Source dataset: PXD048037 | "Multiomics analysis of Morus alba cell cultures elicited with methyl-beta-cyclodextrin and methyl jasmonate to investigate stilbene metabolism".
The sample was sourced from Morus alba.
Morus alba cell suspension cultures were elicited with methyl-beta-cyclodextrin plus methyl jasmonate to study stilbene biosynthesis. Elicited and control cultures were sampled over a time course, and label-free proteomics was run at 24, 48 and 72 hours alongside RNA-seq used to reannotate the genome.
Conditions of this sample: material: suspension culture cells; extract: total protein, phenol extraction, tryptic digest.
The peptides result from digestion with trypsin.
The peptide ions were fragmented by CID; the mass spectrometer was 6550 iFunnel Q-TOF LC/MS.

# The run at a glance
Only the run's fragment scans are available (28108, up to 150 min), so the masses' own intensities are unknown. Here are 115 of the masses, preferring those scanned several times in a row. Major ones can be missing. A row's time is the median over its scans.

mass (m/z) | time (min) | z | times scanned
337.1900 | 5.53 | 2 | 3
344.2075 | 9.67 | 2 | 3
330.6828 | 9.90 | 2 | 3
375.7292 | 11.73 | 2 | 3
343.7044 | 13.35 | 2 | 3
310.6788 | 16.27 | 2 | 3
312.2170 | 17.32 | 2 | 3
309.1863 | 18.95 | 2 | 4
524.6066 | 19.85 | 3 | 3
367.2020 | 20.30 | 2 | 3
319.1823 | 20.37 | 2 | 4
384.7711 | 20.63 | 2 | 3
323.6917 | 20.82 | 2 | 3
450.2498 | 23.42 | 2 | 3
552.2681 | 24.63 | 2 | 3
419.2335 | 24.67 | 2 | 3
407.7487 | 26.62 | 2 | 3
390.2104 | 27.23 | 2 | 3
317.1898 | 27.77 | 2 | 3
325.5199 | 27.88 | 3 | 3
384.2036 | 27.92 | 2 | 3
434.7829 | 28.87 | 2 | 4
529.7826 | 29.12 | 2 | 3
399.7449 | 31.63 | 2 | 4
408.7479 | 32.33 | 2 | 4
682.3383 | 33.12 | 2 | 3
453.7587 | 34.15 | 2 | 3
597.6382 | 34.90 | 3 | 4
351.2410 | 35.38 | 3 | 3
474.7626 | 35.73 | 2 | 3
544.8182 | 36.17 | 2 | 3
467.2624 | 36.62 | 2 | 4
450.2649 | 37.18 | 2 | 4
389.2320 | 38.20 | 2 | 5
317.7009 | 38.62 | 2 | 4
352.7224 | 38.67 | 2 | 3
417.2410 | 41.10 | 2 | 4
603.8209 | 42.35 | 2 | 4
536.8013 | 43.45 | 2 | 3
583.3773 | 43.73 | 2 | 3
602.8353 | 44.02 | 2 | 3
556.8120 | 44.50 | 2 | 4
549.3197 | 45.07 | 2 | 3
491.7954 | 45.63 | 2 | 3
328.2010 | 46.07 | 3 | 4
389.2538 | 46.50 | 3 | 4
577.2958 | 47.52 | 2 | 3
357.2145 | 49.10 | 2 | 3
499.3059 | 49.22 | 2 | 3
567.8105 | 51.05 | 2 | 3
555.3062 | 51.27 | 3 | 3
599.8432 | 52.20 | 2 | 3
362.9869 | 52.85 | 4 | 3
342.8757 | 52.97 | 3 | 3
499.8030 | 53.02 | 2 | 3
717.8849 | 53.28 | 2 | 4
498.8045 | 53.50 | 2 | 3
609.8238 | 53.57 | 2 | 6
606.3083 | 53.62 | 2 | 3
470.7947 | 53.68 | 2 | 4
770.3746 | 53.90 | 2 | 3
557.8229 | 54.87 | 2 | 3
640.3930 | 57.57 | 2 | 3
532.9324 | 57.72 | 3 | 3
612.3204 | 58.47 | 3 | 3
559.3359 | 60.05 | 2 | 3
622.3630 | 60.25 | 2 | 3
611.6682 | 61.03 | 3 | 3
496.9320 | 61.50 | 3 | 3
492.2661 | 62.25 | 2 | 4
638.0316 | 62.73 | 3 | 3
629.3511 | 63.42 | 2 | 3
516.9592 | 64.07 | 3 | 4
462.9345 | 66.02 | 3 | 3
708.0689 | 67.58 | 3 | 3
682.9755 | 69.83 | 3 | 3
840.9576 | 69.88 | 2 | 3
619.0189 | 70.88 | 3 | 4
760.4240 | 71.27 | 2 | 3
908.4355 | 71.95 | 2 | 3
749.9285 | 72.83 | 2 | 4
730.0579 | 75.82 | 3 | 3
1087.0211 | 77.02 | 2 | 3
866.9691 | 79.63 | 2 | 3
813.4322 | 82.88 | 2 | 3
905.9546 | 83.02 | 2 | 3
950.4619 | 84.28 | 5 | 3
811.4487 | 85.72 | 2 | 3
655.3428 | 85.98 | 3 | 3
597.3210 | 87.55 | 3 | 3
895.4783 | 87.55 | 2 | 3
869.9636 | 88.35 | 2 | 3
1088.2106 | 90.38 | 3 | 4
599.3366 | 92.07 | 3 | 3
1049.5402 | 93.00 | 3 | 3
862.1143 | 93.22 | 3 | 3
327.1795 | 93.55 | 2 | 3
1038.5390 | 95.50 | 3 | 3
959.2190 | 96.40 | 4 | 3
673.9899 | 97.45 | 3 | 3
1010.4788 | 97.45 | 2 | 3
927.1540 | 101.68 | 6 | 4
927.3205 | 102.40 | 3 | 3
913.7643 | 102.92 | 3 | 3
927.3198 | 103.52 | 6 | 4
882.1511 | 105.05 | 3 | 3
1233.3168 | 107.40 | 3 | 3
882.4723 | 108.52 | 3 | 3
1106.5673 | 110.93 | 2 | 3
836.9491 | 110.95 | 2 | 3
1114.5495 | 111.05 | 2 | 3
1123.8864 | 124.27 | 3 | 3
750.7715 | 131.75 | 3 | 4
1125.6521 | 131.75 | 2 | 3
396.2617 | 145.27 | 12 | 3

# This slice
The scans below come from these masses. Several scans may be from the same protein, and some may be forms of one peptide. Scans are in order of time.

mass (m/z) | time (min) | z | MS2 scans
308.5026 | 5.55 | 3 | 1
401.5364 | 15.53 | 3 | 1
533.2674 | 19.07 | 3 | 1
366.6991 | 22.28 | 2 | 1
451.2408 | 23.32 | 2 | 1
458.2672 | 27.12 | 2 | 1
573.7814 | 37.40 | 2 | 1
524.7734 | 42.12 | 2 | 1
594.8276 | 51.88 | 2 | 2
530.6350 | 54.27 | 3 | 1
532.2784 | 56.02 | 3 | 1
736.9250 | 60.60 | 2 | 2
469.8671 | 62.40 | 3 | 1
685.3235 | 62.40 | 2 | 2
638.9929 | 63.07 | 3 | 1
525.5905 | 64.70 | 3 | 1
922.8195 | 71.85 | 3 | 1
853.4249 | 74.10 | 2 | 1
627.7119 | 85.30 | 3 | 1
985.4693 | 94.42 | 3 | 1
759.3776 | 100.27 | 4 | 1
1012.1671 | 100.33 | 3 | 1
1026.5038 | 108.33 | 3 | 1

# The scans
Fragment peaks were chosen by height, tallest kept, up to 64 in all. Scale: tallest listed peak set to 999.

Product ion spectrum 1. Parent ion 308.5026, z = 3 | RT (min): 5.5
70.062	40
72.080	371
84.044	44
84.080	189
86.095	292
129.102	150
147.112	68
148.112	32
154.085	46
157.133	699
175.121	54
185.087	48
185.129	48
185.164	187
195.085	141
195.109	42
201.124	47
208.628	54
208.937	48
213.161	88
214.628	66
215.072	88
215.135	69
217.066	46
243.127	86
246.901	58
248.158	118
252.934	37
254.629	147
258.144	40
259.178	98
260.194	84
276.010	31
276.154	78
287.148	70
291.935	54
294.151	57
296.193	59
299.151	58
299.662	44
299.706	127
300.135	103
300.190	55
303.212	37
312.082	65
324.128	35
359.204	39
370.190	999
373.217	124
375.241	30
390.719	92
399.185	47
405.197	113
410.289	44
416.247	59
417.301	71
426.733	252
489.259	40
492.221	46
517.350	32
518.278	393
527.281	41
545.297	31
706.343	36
Candidate peptides:
  AIGHEPATK: high, 98%
Source protein: Thioredoxin reductase 2 (L484_007054, W9RKP0, Morus notabilis)
Fragment assignments:
  70.062 imm(P)
  84.044 imm(E-H2O)
  84.080 imm(K-NH3)
  86.095 imm(L/I)
  129.102 y1-H2O
  147.112 y1
  157.133 a2
  185.129 b2
  208.628 y4++
  248.158 y2
  254.629 b5++
  294.151 b6-H2O++
  324.128 int(GHE)
  370.190 y7++
  399.185 int(EPAT)
  416.247 y4
  426.733 y8++
  527.281 y5-H2O
  545.297 y5

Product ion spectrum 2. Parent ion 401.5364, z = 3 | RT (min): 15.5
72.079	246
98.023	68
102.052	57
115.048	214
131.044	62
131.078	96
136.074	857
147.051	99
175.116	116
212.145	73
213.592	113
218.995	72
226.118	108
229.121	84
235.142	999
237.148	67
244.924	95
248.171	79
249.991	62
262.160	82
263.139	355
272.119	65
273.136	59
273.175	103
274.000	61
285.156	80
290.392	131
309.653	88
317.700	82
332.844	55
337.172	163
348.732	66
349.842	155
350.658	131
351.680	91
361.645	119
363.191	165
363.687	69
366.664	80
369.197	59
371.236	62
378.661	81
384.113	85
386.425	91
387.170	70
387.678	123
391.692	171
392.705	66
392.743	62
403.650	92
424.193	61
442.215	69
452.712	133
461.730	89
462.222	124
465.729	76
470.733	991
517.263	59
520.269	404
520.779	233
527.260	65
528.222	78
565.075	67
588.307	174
Candidate peptides:
  YVGTGHADLNR: high, 99%
Source protein: Splicing factor subunit (L484_021455, W9RPR7, Morus notabilis)
Fragment assignments:
  72.079 imm(V)
  136.074 imm(Y)
  175.116 y1
  235.142 a2
  263.139 b2
  363.191 y6++
  391.692 y7++
  442.215 y8++
  461.730 y9-H2O++
  462.222 y9-NH3++
  470.733 y9++
  517.263 y4
  520.269 y10++
  588.307 y5

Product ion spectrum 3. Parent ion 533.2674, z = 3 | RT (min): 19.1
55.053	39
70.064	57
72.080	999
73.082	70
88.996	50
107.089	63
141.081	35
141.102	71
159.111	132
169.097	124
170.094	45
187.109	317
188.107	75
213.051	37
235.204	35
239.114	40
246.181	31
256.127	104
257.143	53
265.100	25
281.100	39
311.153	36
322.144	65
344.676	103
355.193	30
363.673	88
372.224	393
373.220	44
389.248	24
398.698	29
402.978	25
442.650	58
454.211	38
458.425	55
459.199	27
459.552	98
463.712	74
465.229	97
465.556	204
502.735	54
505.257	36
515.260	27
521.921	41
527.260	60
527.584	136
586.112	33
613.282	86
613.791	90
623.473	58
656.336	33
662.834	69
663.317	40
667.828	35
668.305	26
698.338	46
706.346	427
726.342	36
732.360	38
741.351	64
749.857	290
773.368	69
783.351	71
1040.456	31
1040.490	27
Candidate peptides:
  VSSVTDHVGTQDPGAK: high, 99%
Source protein: RNA-binding protein 39 (L484_016527, W9QGD1, Morus notabilis)
Fragment assignments:
  70.064 imm(P)
  72.080 imm(V)
  159.111 a2
  169.097 b2-H2O
  187.109 b2
  256.127 b3-H2O
  355.193 b4-H2O
  363.673 b7++
  372.224 y4
  505.257 y10++
  527.260 parent-H2O+++
  527.584 parent-NH3+++
  613.282 y12++
  613.791 b12++
  662.834 y13++
  698.338 y7-H2O
  706.346 y14++
  726.342 b7
  741.351 y15-NH3++
  749.857 y15++
  773.368 y8

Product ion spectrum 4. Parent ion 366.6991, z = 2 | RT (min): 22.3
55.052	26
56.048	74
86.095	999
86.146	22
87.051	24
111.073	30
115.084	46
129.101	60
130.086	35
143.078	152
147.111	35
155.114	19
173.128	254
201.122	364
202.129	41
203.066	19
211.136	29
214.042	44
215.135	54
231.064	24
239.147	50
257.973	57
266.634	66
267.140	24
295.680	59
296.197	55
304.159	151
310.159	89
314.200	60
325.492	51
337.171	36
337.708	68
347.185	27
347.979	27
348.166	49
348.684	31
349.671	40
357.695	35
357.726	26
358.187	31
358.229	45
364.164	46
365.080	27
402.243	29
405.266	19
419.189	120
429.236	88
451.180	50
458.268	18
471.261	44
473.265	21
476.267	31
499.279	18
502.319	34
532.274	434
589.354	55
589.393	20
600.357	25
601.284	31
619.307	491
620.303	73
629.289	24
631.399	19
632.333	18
Candidate peptides: none found

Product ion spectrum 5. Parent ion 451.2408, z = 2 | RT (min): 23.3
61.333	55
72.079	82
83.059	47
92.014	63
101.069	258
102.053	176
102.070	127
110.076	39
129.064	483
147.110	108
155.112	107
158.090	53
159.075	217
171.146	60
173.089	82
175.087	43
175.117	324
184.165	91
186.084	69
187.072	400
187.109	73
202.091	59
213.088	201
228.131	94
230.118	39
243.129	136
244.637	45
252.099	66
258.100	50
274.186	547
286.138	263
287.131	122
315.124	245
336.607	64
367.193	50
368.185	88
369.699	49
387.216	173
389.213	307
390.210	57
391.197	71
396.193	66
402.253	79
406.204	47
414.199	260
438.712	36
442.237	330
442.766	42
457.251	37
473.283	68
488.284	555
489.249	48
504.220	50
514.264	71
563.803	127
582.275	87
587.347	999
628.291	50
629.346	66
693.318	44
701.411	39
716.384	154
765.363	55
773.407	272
Candidate peptides:
  GAGEVVDVR: high, 99%
Source protein: RRM domain-containing protein (L484_018090, W9R5T2, Morus notabilis)
Fragment assignments:
  72.079 imm(V)
  101.069 a2
  129.064 b2
  158.090 a3
  159.075 int(GE-CO)
  175.117 y1
  186.084 b3
  187.072 int(GE)
  274.186 y2
  286.138 int(GEV)
  287.131 a4
  315.124 b4
  387.216 y7++
  389.213 y3
  396.193 b5-H2O
  414.199 b5
  442.237 parent-H2O++
  488.284 y4
  587.347 y5
  628.291 b7
  716.384 y6
  773.407 y7

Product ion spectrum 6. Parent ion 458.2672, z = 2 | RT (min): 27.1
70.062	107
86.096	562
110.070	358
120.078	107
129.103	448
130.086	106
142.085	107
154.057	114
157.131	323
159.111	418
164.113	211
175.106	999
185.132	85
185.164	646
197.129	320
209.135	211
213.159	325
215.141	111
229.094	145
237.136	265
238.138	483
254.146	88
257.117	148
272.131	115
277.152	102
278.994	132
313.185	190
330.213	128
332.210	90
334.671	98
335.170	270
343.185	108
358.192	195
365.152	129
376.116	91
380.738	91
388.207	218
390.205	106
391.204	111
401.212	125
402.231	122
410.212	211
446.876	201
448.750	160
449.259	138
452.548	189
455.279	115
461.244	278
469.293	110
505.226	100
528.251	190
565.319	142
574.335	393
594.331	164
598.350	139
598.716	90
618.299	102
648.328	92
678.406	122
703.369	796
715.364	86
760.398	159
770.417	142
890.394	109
Candidate peptides:
  LVEIANTR: low, 50%
Source protein: Vacuolar ATPase assembly protein VMA22 (L484_024841, W9R725, Morus notabilis), if the peptide is right
Fragment assignments:
  86.096 imm(L/I)
  185.164 a2
  213.159 b2
  343.185 y6-H2O++
  390.205 y3
  449.259 parent-H2O++
  455.279 b4
  461.244 y4
  574.335 y5
  703.369 y6

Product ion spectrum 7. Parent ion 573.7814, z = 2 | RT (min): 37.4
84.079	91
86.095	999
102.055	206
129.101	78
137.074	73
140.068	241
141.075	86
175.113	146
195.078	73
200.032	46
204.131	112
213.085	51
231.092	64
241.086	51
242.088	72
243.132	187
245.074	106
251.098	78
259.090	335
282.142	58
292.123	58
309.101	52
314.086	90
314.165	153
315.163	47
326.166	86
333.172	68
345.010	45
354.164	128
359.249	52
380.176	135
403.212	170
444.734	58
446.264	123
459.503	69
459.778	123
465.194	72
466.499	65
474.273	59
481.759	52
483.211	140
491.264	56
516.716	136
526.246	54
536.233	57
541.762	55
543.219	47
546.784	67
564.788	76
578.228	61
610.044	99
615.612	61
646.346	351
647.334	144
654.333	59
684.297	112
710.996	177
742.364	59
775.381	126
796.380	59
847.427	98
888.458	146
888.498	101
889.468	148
Candidate peptides:
  EELEAELEGK: high, 99%
Source protein: Cytochrome c oxidase subunit 5b-2 (L484_005136, W9QF69, Morus notabilis)
Fragment assignments:
  84.079 imm(K-NH3)
  86.095 imm(L/I)
  102.055 a1
  129.101 y1-H2O
  204.131 y2
  231.092 a2
  241.086 b2-H2O
  243.132 int(EL)
  259.090 b2
  315.163 y3-H2O
  333.172 y3
  354.164 b3-H2O
  444.734 y8++
  446.264 y4
  483.211 b4-H2O
  646.346 y6
  775.381 y7
  796.380 b7-H2O
  888.458 y8
  889.468 y8 M+1

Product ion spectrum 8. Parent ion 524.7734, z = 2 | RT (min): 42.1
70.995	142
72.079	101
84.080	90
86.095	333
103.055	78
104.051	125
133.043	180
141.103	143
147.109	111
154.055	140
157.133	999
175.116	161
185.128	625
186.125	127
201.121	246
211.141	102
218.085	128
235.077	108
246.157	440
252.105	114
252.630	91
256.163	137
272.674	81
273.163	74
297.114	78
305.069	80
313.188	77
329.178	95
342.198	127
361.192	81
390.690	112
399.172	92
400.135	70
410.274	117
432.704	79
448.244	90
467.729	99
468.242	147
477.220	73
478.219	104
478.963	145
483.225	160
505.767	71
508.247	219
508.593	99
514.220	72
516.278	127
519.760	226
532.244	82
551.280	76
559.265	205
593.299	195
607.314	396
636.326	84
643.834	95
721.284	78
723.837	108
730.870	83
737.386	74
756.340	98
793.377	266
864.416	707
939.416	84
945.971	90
Candidate peptides:
  AIAGEVFDAR: high, 99%
Source protein: Heterogeneous nuclear ribonucleoprotein F (L484_015297, W9RTH9, Morus notabilis)
Fragment assignments:
  72.079 imm(V)
  86.095 imm(L/I)
  157.133 a2
  175.116 y1
  185.128 b2
  246.157 y2
  256.163 b3
  313.188 b4
  432.704 y8++
  508.247 y4
  607.314 y5
  793.377 y7
  864.416 y8

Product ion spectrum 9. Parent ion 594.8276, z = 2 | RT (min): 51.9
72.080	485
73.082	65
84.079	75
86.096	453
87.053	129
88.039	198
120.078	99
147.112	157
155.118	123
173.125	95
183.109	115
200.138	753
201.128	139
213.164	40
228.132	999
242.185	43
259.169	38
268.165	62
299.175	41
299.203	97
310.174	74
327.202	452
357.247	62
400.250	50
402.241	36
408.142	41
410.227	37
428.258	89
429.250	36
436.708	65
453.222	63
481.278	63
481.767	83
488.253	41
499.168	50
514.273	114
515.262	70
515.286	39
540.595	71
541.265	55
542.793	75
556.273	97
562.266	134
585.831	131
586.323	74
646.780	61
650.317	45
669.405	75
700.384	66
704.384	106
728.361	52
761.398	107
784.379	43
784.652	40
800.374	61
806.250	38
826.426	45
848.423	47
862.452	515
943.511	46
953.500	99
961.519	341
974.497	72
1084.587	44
Candidate peptides:
  NLVTGDISELK: high, 99%
Source protein: Thioredoxin reductase 2 (L484_007054, W9RKP0, Morus notabilis)
Fragment assignments:
  72.080 imm(V)
  73.082 imm(V) M+1
  86.096 imm(L/I)
  88.039 imm(D)
  147.112 y1
  200.138 a2
  228.132 b2
  242.185 y2-H2O
  299.203 a3
  310.174 b3-NH3
  327.202 b3
  428.258 b4
  585.831 parent-H2O++
  586.323 parent-NH3++
  704.384 y6
  761.398 y7
  862.452 y8
  943.511 y9-H2O
  961.519 y9

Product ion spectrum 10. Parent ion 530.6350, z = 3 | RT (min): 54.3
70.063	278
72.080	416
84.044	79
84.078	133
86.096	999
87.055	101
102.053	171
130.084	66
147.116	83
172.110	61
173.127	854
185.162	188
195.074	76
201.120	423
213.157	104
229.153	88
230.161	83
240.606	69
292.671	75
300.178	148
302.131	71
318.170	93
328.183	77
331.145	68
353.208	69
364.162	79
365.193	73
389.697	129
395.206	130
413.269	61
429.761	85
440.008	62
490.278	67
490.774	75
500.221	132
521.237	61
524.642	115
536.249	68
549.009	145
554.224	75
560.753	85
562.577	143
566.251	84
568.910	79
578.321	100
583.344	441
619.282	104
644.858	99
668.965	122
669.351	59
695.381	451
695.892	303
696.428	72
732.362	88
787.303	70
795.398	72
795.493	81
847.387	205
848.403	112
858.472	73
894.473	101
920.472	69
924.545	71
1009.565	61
Candidate peptides:
  SITQHVEVLPPLEK: high, 99%
Source protein: Shaggy-related protein kinase epsilon (L484_020526, W9SBA1, Morus notabilis)
Fragment assignments:
  70.063 imm(P)
  72.080 imm(V)
  84.044 imm(E-H2O)
  86.096 imm(L/I)
  130.084 y1-NH3
  147.116 y1
  173.127 a2
  201.120 b2
  213.157 int(VL)
  365.193 int(QHV)
  389.697 b7-NH3++
  524.642 parent-H2O+++
  583.344 y5
  644.858 y11++
  695.381 y12++
  696.428 y6
  795.398 b7
  795.493 y7
  894.473 b8
  924.545 y8

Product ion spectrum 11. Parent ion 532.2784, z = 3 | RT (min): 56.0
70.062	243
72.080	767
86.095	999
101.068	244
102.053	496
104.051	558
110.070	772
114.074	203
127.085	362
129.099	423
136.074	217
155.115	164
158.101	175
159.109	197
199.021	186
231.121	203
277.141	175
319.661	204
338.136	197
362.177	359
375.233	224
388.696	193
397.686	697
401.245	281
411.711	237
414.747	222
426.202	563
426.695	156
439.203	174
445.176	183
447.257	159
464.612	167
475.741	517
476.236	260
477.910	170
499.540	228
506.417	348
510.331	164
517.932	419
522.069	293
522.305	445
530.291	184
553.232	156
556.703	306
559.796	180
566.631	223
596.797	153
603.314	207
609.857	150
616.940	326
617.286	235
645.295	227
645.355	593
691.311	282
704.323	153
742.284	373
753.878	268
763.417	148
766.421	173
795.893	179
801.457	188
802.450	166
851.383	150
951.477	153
Candidate peptides:
  HFHMLGAGVIEEVR: fairly high, 90%
Source protein: Nucleolysin TIAR (L484_008158, W9S9K5, Morus notabilis)
Fragment assignments:
  72.080 imm(V)
  86.095 imm(L/I)
  104.051 imm(M)
  110.070 imm(H)
  362.177 b6++
  397.686 b7++
  426.202 b8++
  475.741 b9++
  553.232 b4
  596.797 b11++
  645.355 y5
  801.457 y7
  851.383 b8

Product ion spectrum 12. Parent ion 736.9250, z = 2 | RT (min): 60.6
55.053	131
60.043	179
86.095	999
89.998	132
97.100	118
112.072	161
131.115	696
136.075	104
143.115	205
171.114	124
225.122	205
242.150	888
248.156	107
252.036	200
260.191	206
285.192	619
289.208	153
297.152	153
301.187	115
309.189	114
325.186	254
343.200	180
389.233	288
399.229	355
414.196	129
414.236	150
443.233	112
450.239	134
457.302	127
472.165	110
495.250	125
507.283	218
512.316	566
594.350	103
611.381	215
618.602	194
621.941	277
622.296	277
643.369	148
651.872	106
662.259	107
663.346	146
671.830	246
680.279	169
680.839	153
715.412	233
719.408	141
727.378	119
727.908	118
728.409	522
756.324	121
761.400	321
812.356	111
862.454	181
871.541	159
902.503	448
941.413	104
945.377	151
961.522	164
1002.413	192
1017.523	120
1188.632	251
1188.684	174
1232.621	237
Compared with scan 9, this peptide measures about 284.19 Da heavier. Recurring here: scan 9's y7, y8 and y9. Shifted by that mass: that scan's b2 to 512.316 (b4 here).
Candidate peptides:
  IK(+43.01)NLVTGDISELK: fairly high, 85%
  (+43.01)-IKNLVTGDISELK: very low, 5%
Source protein: Thioredoxin reductase 2 (L484_007054, W9RKP0, Morus notabilis)
Fragment assignments for the first candidate:
  60.043 imm(S)
  86.095 imm(L/I)
  260.191 y2
  285.192 b2
  389.233 y3
  399.229 b3
  512.316 b4
  594.350 b5-NH3
  611.381 b5
  727.908 parent-H2O++
  728.409 parent-NH3++
  761.400 y7
  862.454 y8
  961.522 y9
  1188.632 y11

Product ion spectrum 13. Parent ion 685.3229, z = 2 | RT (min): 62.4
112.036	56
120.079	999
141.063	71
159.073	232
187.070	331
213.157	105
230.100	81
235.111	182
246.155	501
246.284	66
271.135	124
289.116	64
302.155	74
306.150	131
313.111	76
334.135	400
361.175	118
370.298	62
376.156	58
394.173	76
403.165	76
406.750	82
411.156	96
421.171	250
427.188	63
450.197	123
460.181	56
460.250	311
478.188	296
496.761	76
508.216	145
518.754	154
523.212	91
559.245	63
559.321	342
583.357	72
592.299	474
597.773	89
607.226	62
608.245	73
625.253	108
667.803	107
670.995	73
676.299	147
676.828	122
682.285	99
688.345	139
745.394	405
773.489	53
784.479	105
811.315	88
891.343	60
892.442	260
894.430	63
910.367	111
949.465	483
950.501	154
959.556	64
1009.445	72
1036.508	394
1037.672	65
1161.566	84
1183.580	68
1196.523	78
Candidate peptides:
  DAFSGFGEVVDAR: high, 99%
Source protein: Glycine-rich RNA-binding protein 2 (L484_002067, W9R7J8, Morus notabilis)
Fragment assignments:
  120.079 imm(F)
  187.070 b2
  246.155 y2
  306.150 a3
  334.135 b3
  403.165 b4-H2O
  421.171 b4
  450.197 a5
  460.181 b5-H2O
  460.250 y4
  478.188 b5
  518.754 y10++
  559.321 y5
  592.299 y11++
  625.253 b6
  682.285 b7
  745.394 y7
  811.315 b8
  892.442 y8
  949.465 y9
  1009.445 b10
  1036.508 y10
  1183.580 y11

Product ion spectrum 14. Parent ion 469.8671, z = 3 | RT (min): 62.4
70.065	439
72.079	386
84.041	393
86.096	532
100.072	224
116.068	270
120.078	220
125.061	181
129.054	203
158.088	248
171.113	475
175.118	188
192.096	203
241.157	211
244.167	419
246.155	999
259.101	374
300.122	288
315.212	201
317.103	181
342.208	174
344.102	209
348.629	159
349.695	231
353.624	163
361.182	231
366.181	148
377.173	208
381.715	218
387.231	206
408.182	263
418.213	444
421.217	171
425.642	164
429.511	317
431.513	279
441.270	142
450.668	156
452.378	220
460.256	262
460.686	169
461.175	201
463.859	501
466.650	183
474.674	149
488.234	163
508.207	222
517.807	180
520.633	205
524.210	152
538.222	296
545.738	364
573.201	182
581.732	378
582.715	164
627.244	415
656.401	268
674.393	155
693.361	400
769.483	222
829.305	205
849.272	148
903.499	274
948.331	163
Candidate peptides:
  DAFSGFGEVVDAR with a calcium ion in place of two protons (+37.947 Da); the site is not settled: low, 40%
Source protein: Glycine-rich RNA-binding protein 2 (L484_002067, W9R7J8, Morus notabilis), if the peptide is right
Fragment assignments:
  72.079 imm(V)
  120.078 imm(F)
  175.118 y1
  246.155 y2
  361.182 y3
  463.859 parent-H2O+++
  849.272 b8
  948.331 b9

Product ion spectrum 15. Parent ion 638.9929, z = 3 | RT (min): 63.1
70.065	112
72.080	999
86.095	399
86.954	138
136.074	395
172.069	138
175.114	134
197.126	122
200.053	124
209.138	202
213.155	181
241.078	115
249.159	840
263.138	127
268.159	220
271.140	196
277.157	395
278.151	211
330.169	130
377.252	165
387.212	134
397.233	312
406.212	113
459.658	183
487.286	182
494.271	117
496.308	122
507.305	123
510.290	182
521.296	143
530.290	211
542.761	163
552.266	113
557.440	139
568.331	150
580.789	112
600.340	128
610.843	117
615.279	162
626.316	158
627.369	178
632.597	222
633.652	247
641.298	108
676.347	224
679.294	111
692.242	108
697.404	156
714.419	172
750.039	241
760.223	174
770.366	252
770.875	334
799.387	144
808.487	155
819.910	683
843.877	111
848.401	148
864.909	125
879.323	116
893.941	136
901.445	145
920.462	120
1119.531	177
Candidate peptides:
  LYVGNLHFNMTEAHLR: fairly high, 90%
Source protein: RNA-binding protein 39 (L484_016527, W9QGD1, Morus notabilis)
Fragment assignments:
  72.080 imm(V)
  86.095 imm(L/I)
  136.074 imm(Y)
  249.159 a2
  271.140 int(VGN)
  277.157 b2
  496.308 y4
  770.366 y13++
  819.910 y14++
  901.445 y15++

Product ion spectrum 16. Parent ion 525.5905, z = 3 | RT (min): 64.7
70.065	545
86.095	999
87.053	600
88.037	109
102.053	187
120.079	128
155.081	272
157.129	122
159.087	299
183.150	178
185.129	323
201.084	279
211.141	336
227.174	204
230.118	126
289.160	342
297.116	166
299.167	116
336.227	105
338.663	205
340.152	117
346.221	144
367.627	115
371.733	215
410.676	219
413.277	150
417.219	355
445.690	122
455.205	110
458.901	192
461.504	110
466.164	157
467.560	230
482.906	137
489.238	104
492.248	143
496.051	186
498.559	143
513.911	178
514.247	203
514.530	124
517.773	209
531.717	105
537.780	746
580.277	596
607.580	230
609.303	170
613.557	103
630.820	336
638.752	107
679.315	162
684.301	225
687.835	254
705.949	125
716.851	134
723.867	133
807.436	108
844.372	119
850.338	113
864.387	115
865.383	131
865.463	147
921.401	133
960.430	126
Candidate peptides:
  EANWMHILYQNR: high, 99%
Source protein: Nuclear pore complex protein NUP35 (L484_026260, W9RV02, Morus notabilis)
Fragment assignments:
  86.095 imm(L/I)
  87.053 imm(N)
  102.053 a1
  201.084 b2
  289.160 y2
  297.116 b3-H2O
  417.219 y3
  489.238 b8-H2O++
  537.780 y8++
  580.277 y4
  630.820 y9++
  679.315 y10-NH3++
  687.835 y10++
  864.387 b7-H2O
  865.383 b7-NH3

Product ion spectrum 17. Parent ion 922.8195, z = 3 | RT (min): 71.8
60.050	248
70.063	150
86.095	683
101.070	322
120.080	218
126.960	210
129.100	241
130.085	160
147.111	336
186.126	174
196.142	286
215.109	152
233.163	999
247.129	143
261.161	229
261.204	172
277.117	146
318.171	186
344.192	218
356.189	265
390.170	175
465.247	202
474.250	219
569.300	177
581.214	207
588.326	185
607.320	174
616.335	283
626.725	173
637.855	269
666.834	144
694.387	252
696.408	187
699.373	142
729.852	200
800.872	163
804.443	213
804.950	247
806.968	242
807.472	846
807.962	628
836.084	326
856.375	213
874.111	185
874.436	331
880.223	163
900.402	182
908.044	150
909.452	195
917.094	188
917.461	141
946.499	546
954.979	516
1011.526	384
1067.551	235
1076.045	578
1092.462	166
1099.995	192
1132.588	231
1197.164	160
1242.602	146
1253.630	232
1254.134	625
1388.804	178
Candidate peptides:
  FLGGQLELDADGYIVTKPGTTQTSVR: fairly high, 90%
Source protein: Thioredoxin reductase 2 (L484_007054, W9RKP0, Morus notabilis)
Fragment assignments:
  70.063 imm(P)
  86.095 imm(L/I)
  101.070 imm(Q)
  120.080 imm(F)
  233.163 a2
  261.161 b2
  344.192 y3-NH3
  356.189 int(LGGQ)
  465.247 y9-NH3++
  588.326 y11++
  616.335 b6
  637.855 y12++
  694.387 y13++
  804.443 y15++
  804.950 y15++ M+1
  946.499 y9
  954.979 y18++
  1011.526 y19++
  1067.551 y20-NH3++
  1076.045 y20++
  1132.588 y21++
  1253.630 y24++
  1254.134 y24++ M+1

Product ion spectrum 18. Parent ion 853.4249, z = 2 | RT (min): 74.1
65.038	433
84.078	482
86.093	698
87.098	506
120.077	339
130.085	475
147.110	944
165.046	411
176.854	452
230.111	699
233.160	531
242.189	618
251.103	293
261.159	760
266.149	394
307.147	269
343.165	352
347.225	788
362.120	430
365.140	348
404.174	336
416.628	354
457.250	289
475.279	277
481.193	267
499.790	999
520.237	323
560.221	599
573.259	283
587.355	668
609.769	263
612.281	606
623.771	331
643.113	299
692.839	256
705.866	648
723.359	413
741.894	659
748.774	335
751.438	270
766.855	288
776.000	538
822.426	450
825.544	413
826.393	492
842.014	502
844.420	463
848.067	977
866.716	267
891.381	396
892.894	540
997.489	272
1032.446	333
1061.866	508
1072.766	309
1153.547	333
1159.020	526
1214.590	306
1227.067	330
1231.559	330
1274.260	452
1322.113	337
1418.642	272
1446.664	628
Candidate peptides:
  LFVGGLSFGTDDQSLK and a sodium ion in place of a proton (+21.982 Da), position not fixed by the fragments: low, 40%
Source protein: Glycine-rich RNA-binding protein 2 (L484_002067, W9R7J8, Morus notabilis), if the peptide is right
Fragment assignments:
  130.085 y1-NH3
  147.110 y1
  233.160 a2
  261.159 b2
  347.225 y3
  475.279 y4
  587.355 b6
  723.359 y14++
  844.420 parent-H2O++
  1032.446 y9
  1214.590 y11-H2O
  1231.559 b12
  1446.664 b14

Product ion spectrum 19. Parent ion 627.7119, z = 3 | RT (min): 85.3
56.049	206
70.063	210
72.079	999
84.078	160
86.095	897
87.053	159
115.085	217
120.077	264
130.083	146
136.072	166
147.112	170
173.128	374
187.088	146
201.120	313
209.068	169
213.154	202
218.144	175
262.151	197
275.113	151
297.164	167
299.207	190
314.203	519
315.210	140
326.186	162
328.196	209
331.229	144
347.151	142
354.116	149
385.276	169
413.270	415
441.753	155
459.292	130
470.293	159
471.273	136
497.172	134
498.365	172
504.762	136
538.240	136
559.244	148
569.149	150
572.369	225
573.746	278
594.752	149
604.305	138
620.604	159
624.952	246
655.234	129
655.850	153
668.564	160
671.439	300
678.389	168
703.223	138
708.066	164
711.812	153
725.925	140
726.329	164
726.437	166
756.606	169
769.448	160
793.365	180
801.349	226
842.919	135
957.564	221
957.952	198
Candidate peptides:
  SLLVLGGAGGVGTQVIQLAK: high, 99%
Source protein: Quinone oxidoreductase-like protein (L484_020496, W9S0J5, Morus notabilis)
Fragment assignments:
  72.079 imm(V)
  86.095 imm(L/I)
  130.083 y1-NH3
  147.112 y1
  173.128 a2
  201.120 b2
  218.144 y2
  314.203 b3
  331.229 y3
  385.276 a4
  413.270 b4
  459.292 y4
  572.369 y5
  671.439 y6
  678.389 y15++
  725.925 y16-H2O++
  957.564 y9

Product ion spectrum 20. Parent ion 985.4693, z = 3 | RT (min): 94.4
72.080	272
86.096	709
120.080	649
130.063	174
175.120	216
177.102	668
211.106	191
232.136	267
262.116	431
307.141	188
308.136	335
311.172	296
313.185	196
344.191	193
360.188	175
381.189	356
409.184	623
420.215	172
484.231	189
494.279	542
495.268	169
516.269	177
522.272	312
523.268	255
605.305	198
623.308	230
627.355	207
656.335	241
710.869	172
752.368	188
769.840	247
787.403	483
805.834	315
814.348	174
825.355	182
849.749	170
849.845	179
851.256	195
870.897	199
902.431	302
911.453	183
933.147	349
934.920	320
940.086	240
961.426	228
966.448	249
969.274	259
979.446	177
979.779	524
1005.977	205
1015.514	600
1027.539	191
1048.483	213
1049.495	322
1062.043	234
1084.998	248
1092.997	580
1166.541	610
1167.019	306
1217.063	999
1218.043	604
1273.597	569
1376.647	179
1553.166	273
Candidate peptides:
  GFGFISFLTTESAESAVSTMDGQDLQGR isolated at M+3: very low, 35%
Source protein: Glycine-rich RNA-binding protein 2 (L484_002067, W9R7J8, Morus notabilis), if the peptide is right
Fragment assignments:
  72.080 imm(V)
  86.096 imm(L/I)
  120.080 imm(F)
  175.120 y1
  177.102 a2
  232.136 y2
  262.116 b3
  381.189 a4
  409.184 b4
  522.272 b5

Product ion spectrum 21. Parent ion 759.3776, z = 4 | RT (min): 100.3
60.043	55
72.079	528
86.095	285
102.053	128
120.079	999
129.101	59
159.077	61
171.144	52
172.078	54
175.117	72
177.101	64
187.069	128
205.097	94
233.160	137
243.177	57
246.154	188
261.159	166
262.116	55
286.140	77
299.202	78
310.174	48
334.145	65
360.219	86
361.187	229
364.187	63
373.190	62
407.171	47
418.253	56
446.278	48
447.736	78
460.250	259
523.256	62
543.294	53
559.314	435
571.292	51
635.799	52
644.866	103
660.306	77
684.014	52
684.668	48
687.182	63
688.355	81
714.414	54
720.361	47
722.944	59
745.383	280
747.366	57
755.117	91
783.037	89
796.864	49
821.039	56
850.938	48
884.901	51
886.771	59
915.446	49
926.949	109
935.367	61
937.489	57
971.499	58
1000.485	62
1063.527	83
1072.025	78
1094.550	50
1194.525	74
Against scan 13, the neutral mass is about 1664.85 Da heavier. Shared peaks include scan 13's y2, y4, y5 and y7.
Candidate peptides:
  LFVGGLSFGTDDQSLKDAFSGFGEVVDAR: fairly high, 90%
Source protein: Glycine-rich RNA-binding protein 2 (L484_002067, W9R7J8, Morus notabilis)
Fragment assignments:
  60.043 imm(S)
  72.079 imm(V)
  86.095 imm(L/I)
  120.079 imm(F)
  159.077 int(GT)
  175.117 y1
  177.101 int(FG-CO)
  187.069 int(DA)
  205.097 int(FG)
  246.154 y2
  261.159 b2
  262.116 int(GFG)
  286.140 int(GEV)
  361.187 y3
  364.187 y7-H2O++
  373.190 y7++
  460.250 y4
  559.314 y5
  688.355 y6
  745.383 y7
  755.117 parent-NH3++++
  1063.527 b21-NH3++
  1072.025 b21++
  1094.550 b11

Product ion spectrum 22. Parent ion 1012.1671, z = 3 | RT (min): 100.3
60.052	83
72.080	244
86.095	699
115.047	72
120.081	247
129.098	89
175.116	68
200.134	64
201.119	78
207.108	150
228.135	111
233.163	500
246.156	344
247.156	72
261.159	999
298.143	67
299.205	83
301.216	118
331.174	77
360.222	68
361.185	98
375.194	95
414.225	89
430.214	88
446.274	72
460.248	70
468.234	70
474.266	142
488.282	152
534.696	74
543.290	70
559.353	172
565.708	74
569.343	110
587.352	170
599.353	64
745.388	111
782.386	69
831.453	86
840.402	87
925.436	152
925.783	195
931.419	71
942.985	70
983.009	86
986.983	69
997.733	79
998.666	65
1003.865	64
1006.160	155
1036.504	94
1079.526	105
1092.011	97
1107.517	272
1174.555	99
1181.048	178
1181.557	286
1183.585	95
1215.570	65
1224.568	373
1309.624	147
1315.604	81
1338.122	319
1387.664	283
Same neutral mass as scan 21, at another charge and at about the same time. The peaks in common include that scan's b2, y1, y2, y3, y4 and y7.
Candidate peptides:
  LFVGGLSFGTDDQSLKDAFSGFGEVVDAR: high, 99%
Source protein: Glycine-rich RNA-binding protein 2 (L484_002067, W9R7J8, Morus notabilis)
Fragment assignments:
  72.080 imm(V)
  86.095 imm(L/I)
  120.081 imm(F)
  175.116 y1
  228.135 int(GGL)
  233.163 a2
  246.156 y2
  261.159 b2
  360.222 b3
  361.185 y3
  446.274 a5
  460.248 y4
  474.266 b5
  569.343 b6-H2O
  587.352 b6
  745.388 y7
  1006.160 parent-H2O+++
  1036.504 y10
  1107.517 y21++
  1181.048 y22++
  1181.557 y22++ M+1
  1183.585 y11
  1215.570 y23-H2O++
  1224.568 y23++
  1309.624 y25++
  1338.122 y26++
  1387.664 y27++

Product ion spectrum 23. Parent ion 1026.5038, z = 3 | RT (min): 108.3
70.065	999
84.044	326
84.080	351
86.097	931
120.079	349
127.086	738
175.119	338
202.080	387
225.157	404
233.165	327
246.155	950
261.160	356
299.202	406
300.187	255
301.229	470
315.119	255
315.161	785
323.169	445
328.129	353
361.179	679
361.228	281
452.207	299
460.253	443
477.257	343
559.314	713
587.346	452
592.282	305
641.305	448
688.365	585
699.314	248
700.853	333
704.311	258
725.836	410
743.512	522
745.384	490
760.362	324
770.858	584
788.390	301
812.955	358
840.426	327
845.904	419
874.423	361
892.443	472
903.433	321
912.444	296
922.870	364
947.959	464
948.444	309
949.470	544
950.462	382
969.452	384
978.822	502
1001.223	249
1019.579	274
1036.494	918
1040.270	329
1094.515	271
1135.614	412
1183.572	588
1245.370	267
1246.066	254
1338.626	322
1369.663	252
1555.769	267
Candidate peptides: unidentified

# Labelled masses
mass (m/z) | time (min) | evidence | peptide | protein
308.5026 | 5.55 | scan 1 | AIGHEPATK | Thioredoxin reductase 2 (W9RKP0)
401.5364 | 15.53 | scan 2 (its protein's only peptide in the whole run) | YVGTGHADLNR | Splicing factor subunit (W9RPR7) (rests on one peptide)
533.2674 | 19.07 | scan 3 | VSSVTDHVGTQDPGAK | RNA-binding protein 39 (W9QGD1)
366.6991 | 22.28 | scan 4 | unlabelled | -
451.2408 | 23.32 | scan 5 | GAGEVVDVR | RRM domain-containing protein (W9R5T2)
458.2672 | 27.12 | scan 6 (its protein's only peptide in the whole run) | LVEIANTR (uncertain) | Vacuolar ATPase assembly protein VMA22 (W9R725), if the peptide is right (rests on one peptide)
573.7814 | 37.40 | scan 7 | EELEAELEGK | Cytochrome c oxidase subunit 5b-2 (W9QF69)
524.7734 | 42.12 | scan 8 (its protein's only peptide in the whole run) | AIAGEVFDAR | Heterogeneous nuclear ribonucleoprotein F (W9RTH9) (rests on one peptide)
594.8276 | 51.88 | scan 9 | NLVTGDISELK | Thioredoxin reductase 2 (W9RKP0)
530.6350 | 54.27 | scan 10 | SITQHVEVLPPLEK | Shaggy-related protein kinase epsilon (W9SBA1)
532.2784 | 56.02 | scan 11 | HFHMLGAGVIEEVR | Nucleolysin TIAR (W9S9K5)
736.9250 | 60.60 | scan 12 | IK(+43.01)NLVTGDISELK (site uncertain) | Thioredoxin reductase 2 (W9RKP0)
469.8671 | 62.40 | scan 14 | DAFSGFGEVVDAR, carrying a calcium ion in place of two protons (+37.947 Da) at an undetermined site (only a guess) | Glycine-rich RNA-binding protein 2 (W9R7J8), if the peptide is right
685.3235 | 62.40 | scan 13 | DAFSGFGEVVDAR | Glycine-rich RNA-binding protein 2 (W9R7J8)
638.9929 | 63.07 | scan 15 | LYVGNLHFNMTEAHLR | RNA-binding protein 39 (W9QGD1)
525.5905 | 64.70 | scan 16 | EANWMHILYQNR | Nuclear pore complex protein NUP35 (W9RV02)
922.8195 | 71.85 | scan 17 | FLGGQLELDADGYIVTKPGTTQTSVR | Thioredoxin reductase 2 (W9RKP0)
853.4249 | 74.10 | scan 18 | LFVGGLSFGTDDQSLK with a sodium ion in place of a proton (+21.982 Da) (unlocalised) (only a guess) | Glycine-rich RNA-binding protein 2 (W9R7J8), if the peptide is right
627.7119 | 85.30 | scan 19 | SLLVLGGAGGVGTQVIQLAK | Quinone oxidoreductase-like protein (W9S0J5)
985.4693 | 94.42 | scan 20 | GFGFISFLTTESAESAVSTMDGQDLQGR isolated at M+3 (only a guess) | Glycine-rich RNA-binding protein 2 (W9R7J8), if the peptide is right
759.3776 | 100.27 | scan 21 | LFVGGLSFGTDDQSLKDAFSGFGEVVDAR | Glycine-rich RNA-binding protein 2 (W9R7J8)
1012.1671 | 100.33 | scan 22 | LFVGGLSFGTDDQSLKDAFSGFGEVVDAR | Glycine-rich RNA-binding protein 2 (W9R7J8)
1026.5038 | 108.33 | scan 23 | unlabelled | -

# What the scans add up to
- Scans 1, 9, 12 and 17: 4 peptides of Thioredoxin reductase 2 (L484_007054, W9RKP0, Morus notabilis). These scans cover residues 274-286 and 293-327 of its 372 residues.
- Scans 3 and 15: 2 peptides of RNA-binding protein 39 (L484_016527, W9QGD1, Morus notabilis). These scans cover residues 315-330 and 386-401 of its 773 residues.
- Scans 13, 21 and 22: 2 peptides of Glycine-rich RNA-binding protein 2 (L484_002067, W9R7J8, Morus notabilis). These scans cover residues 38-66 of its 151 residues. Scans 14, 18 and 20 may belong here too.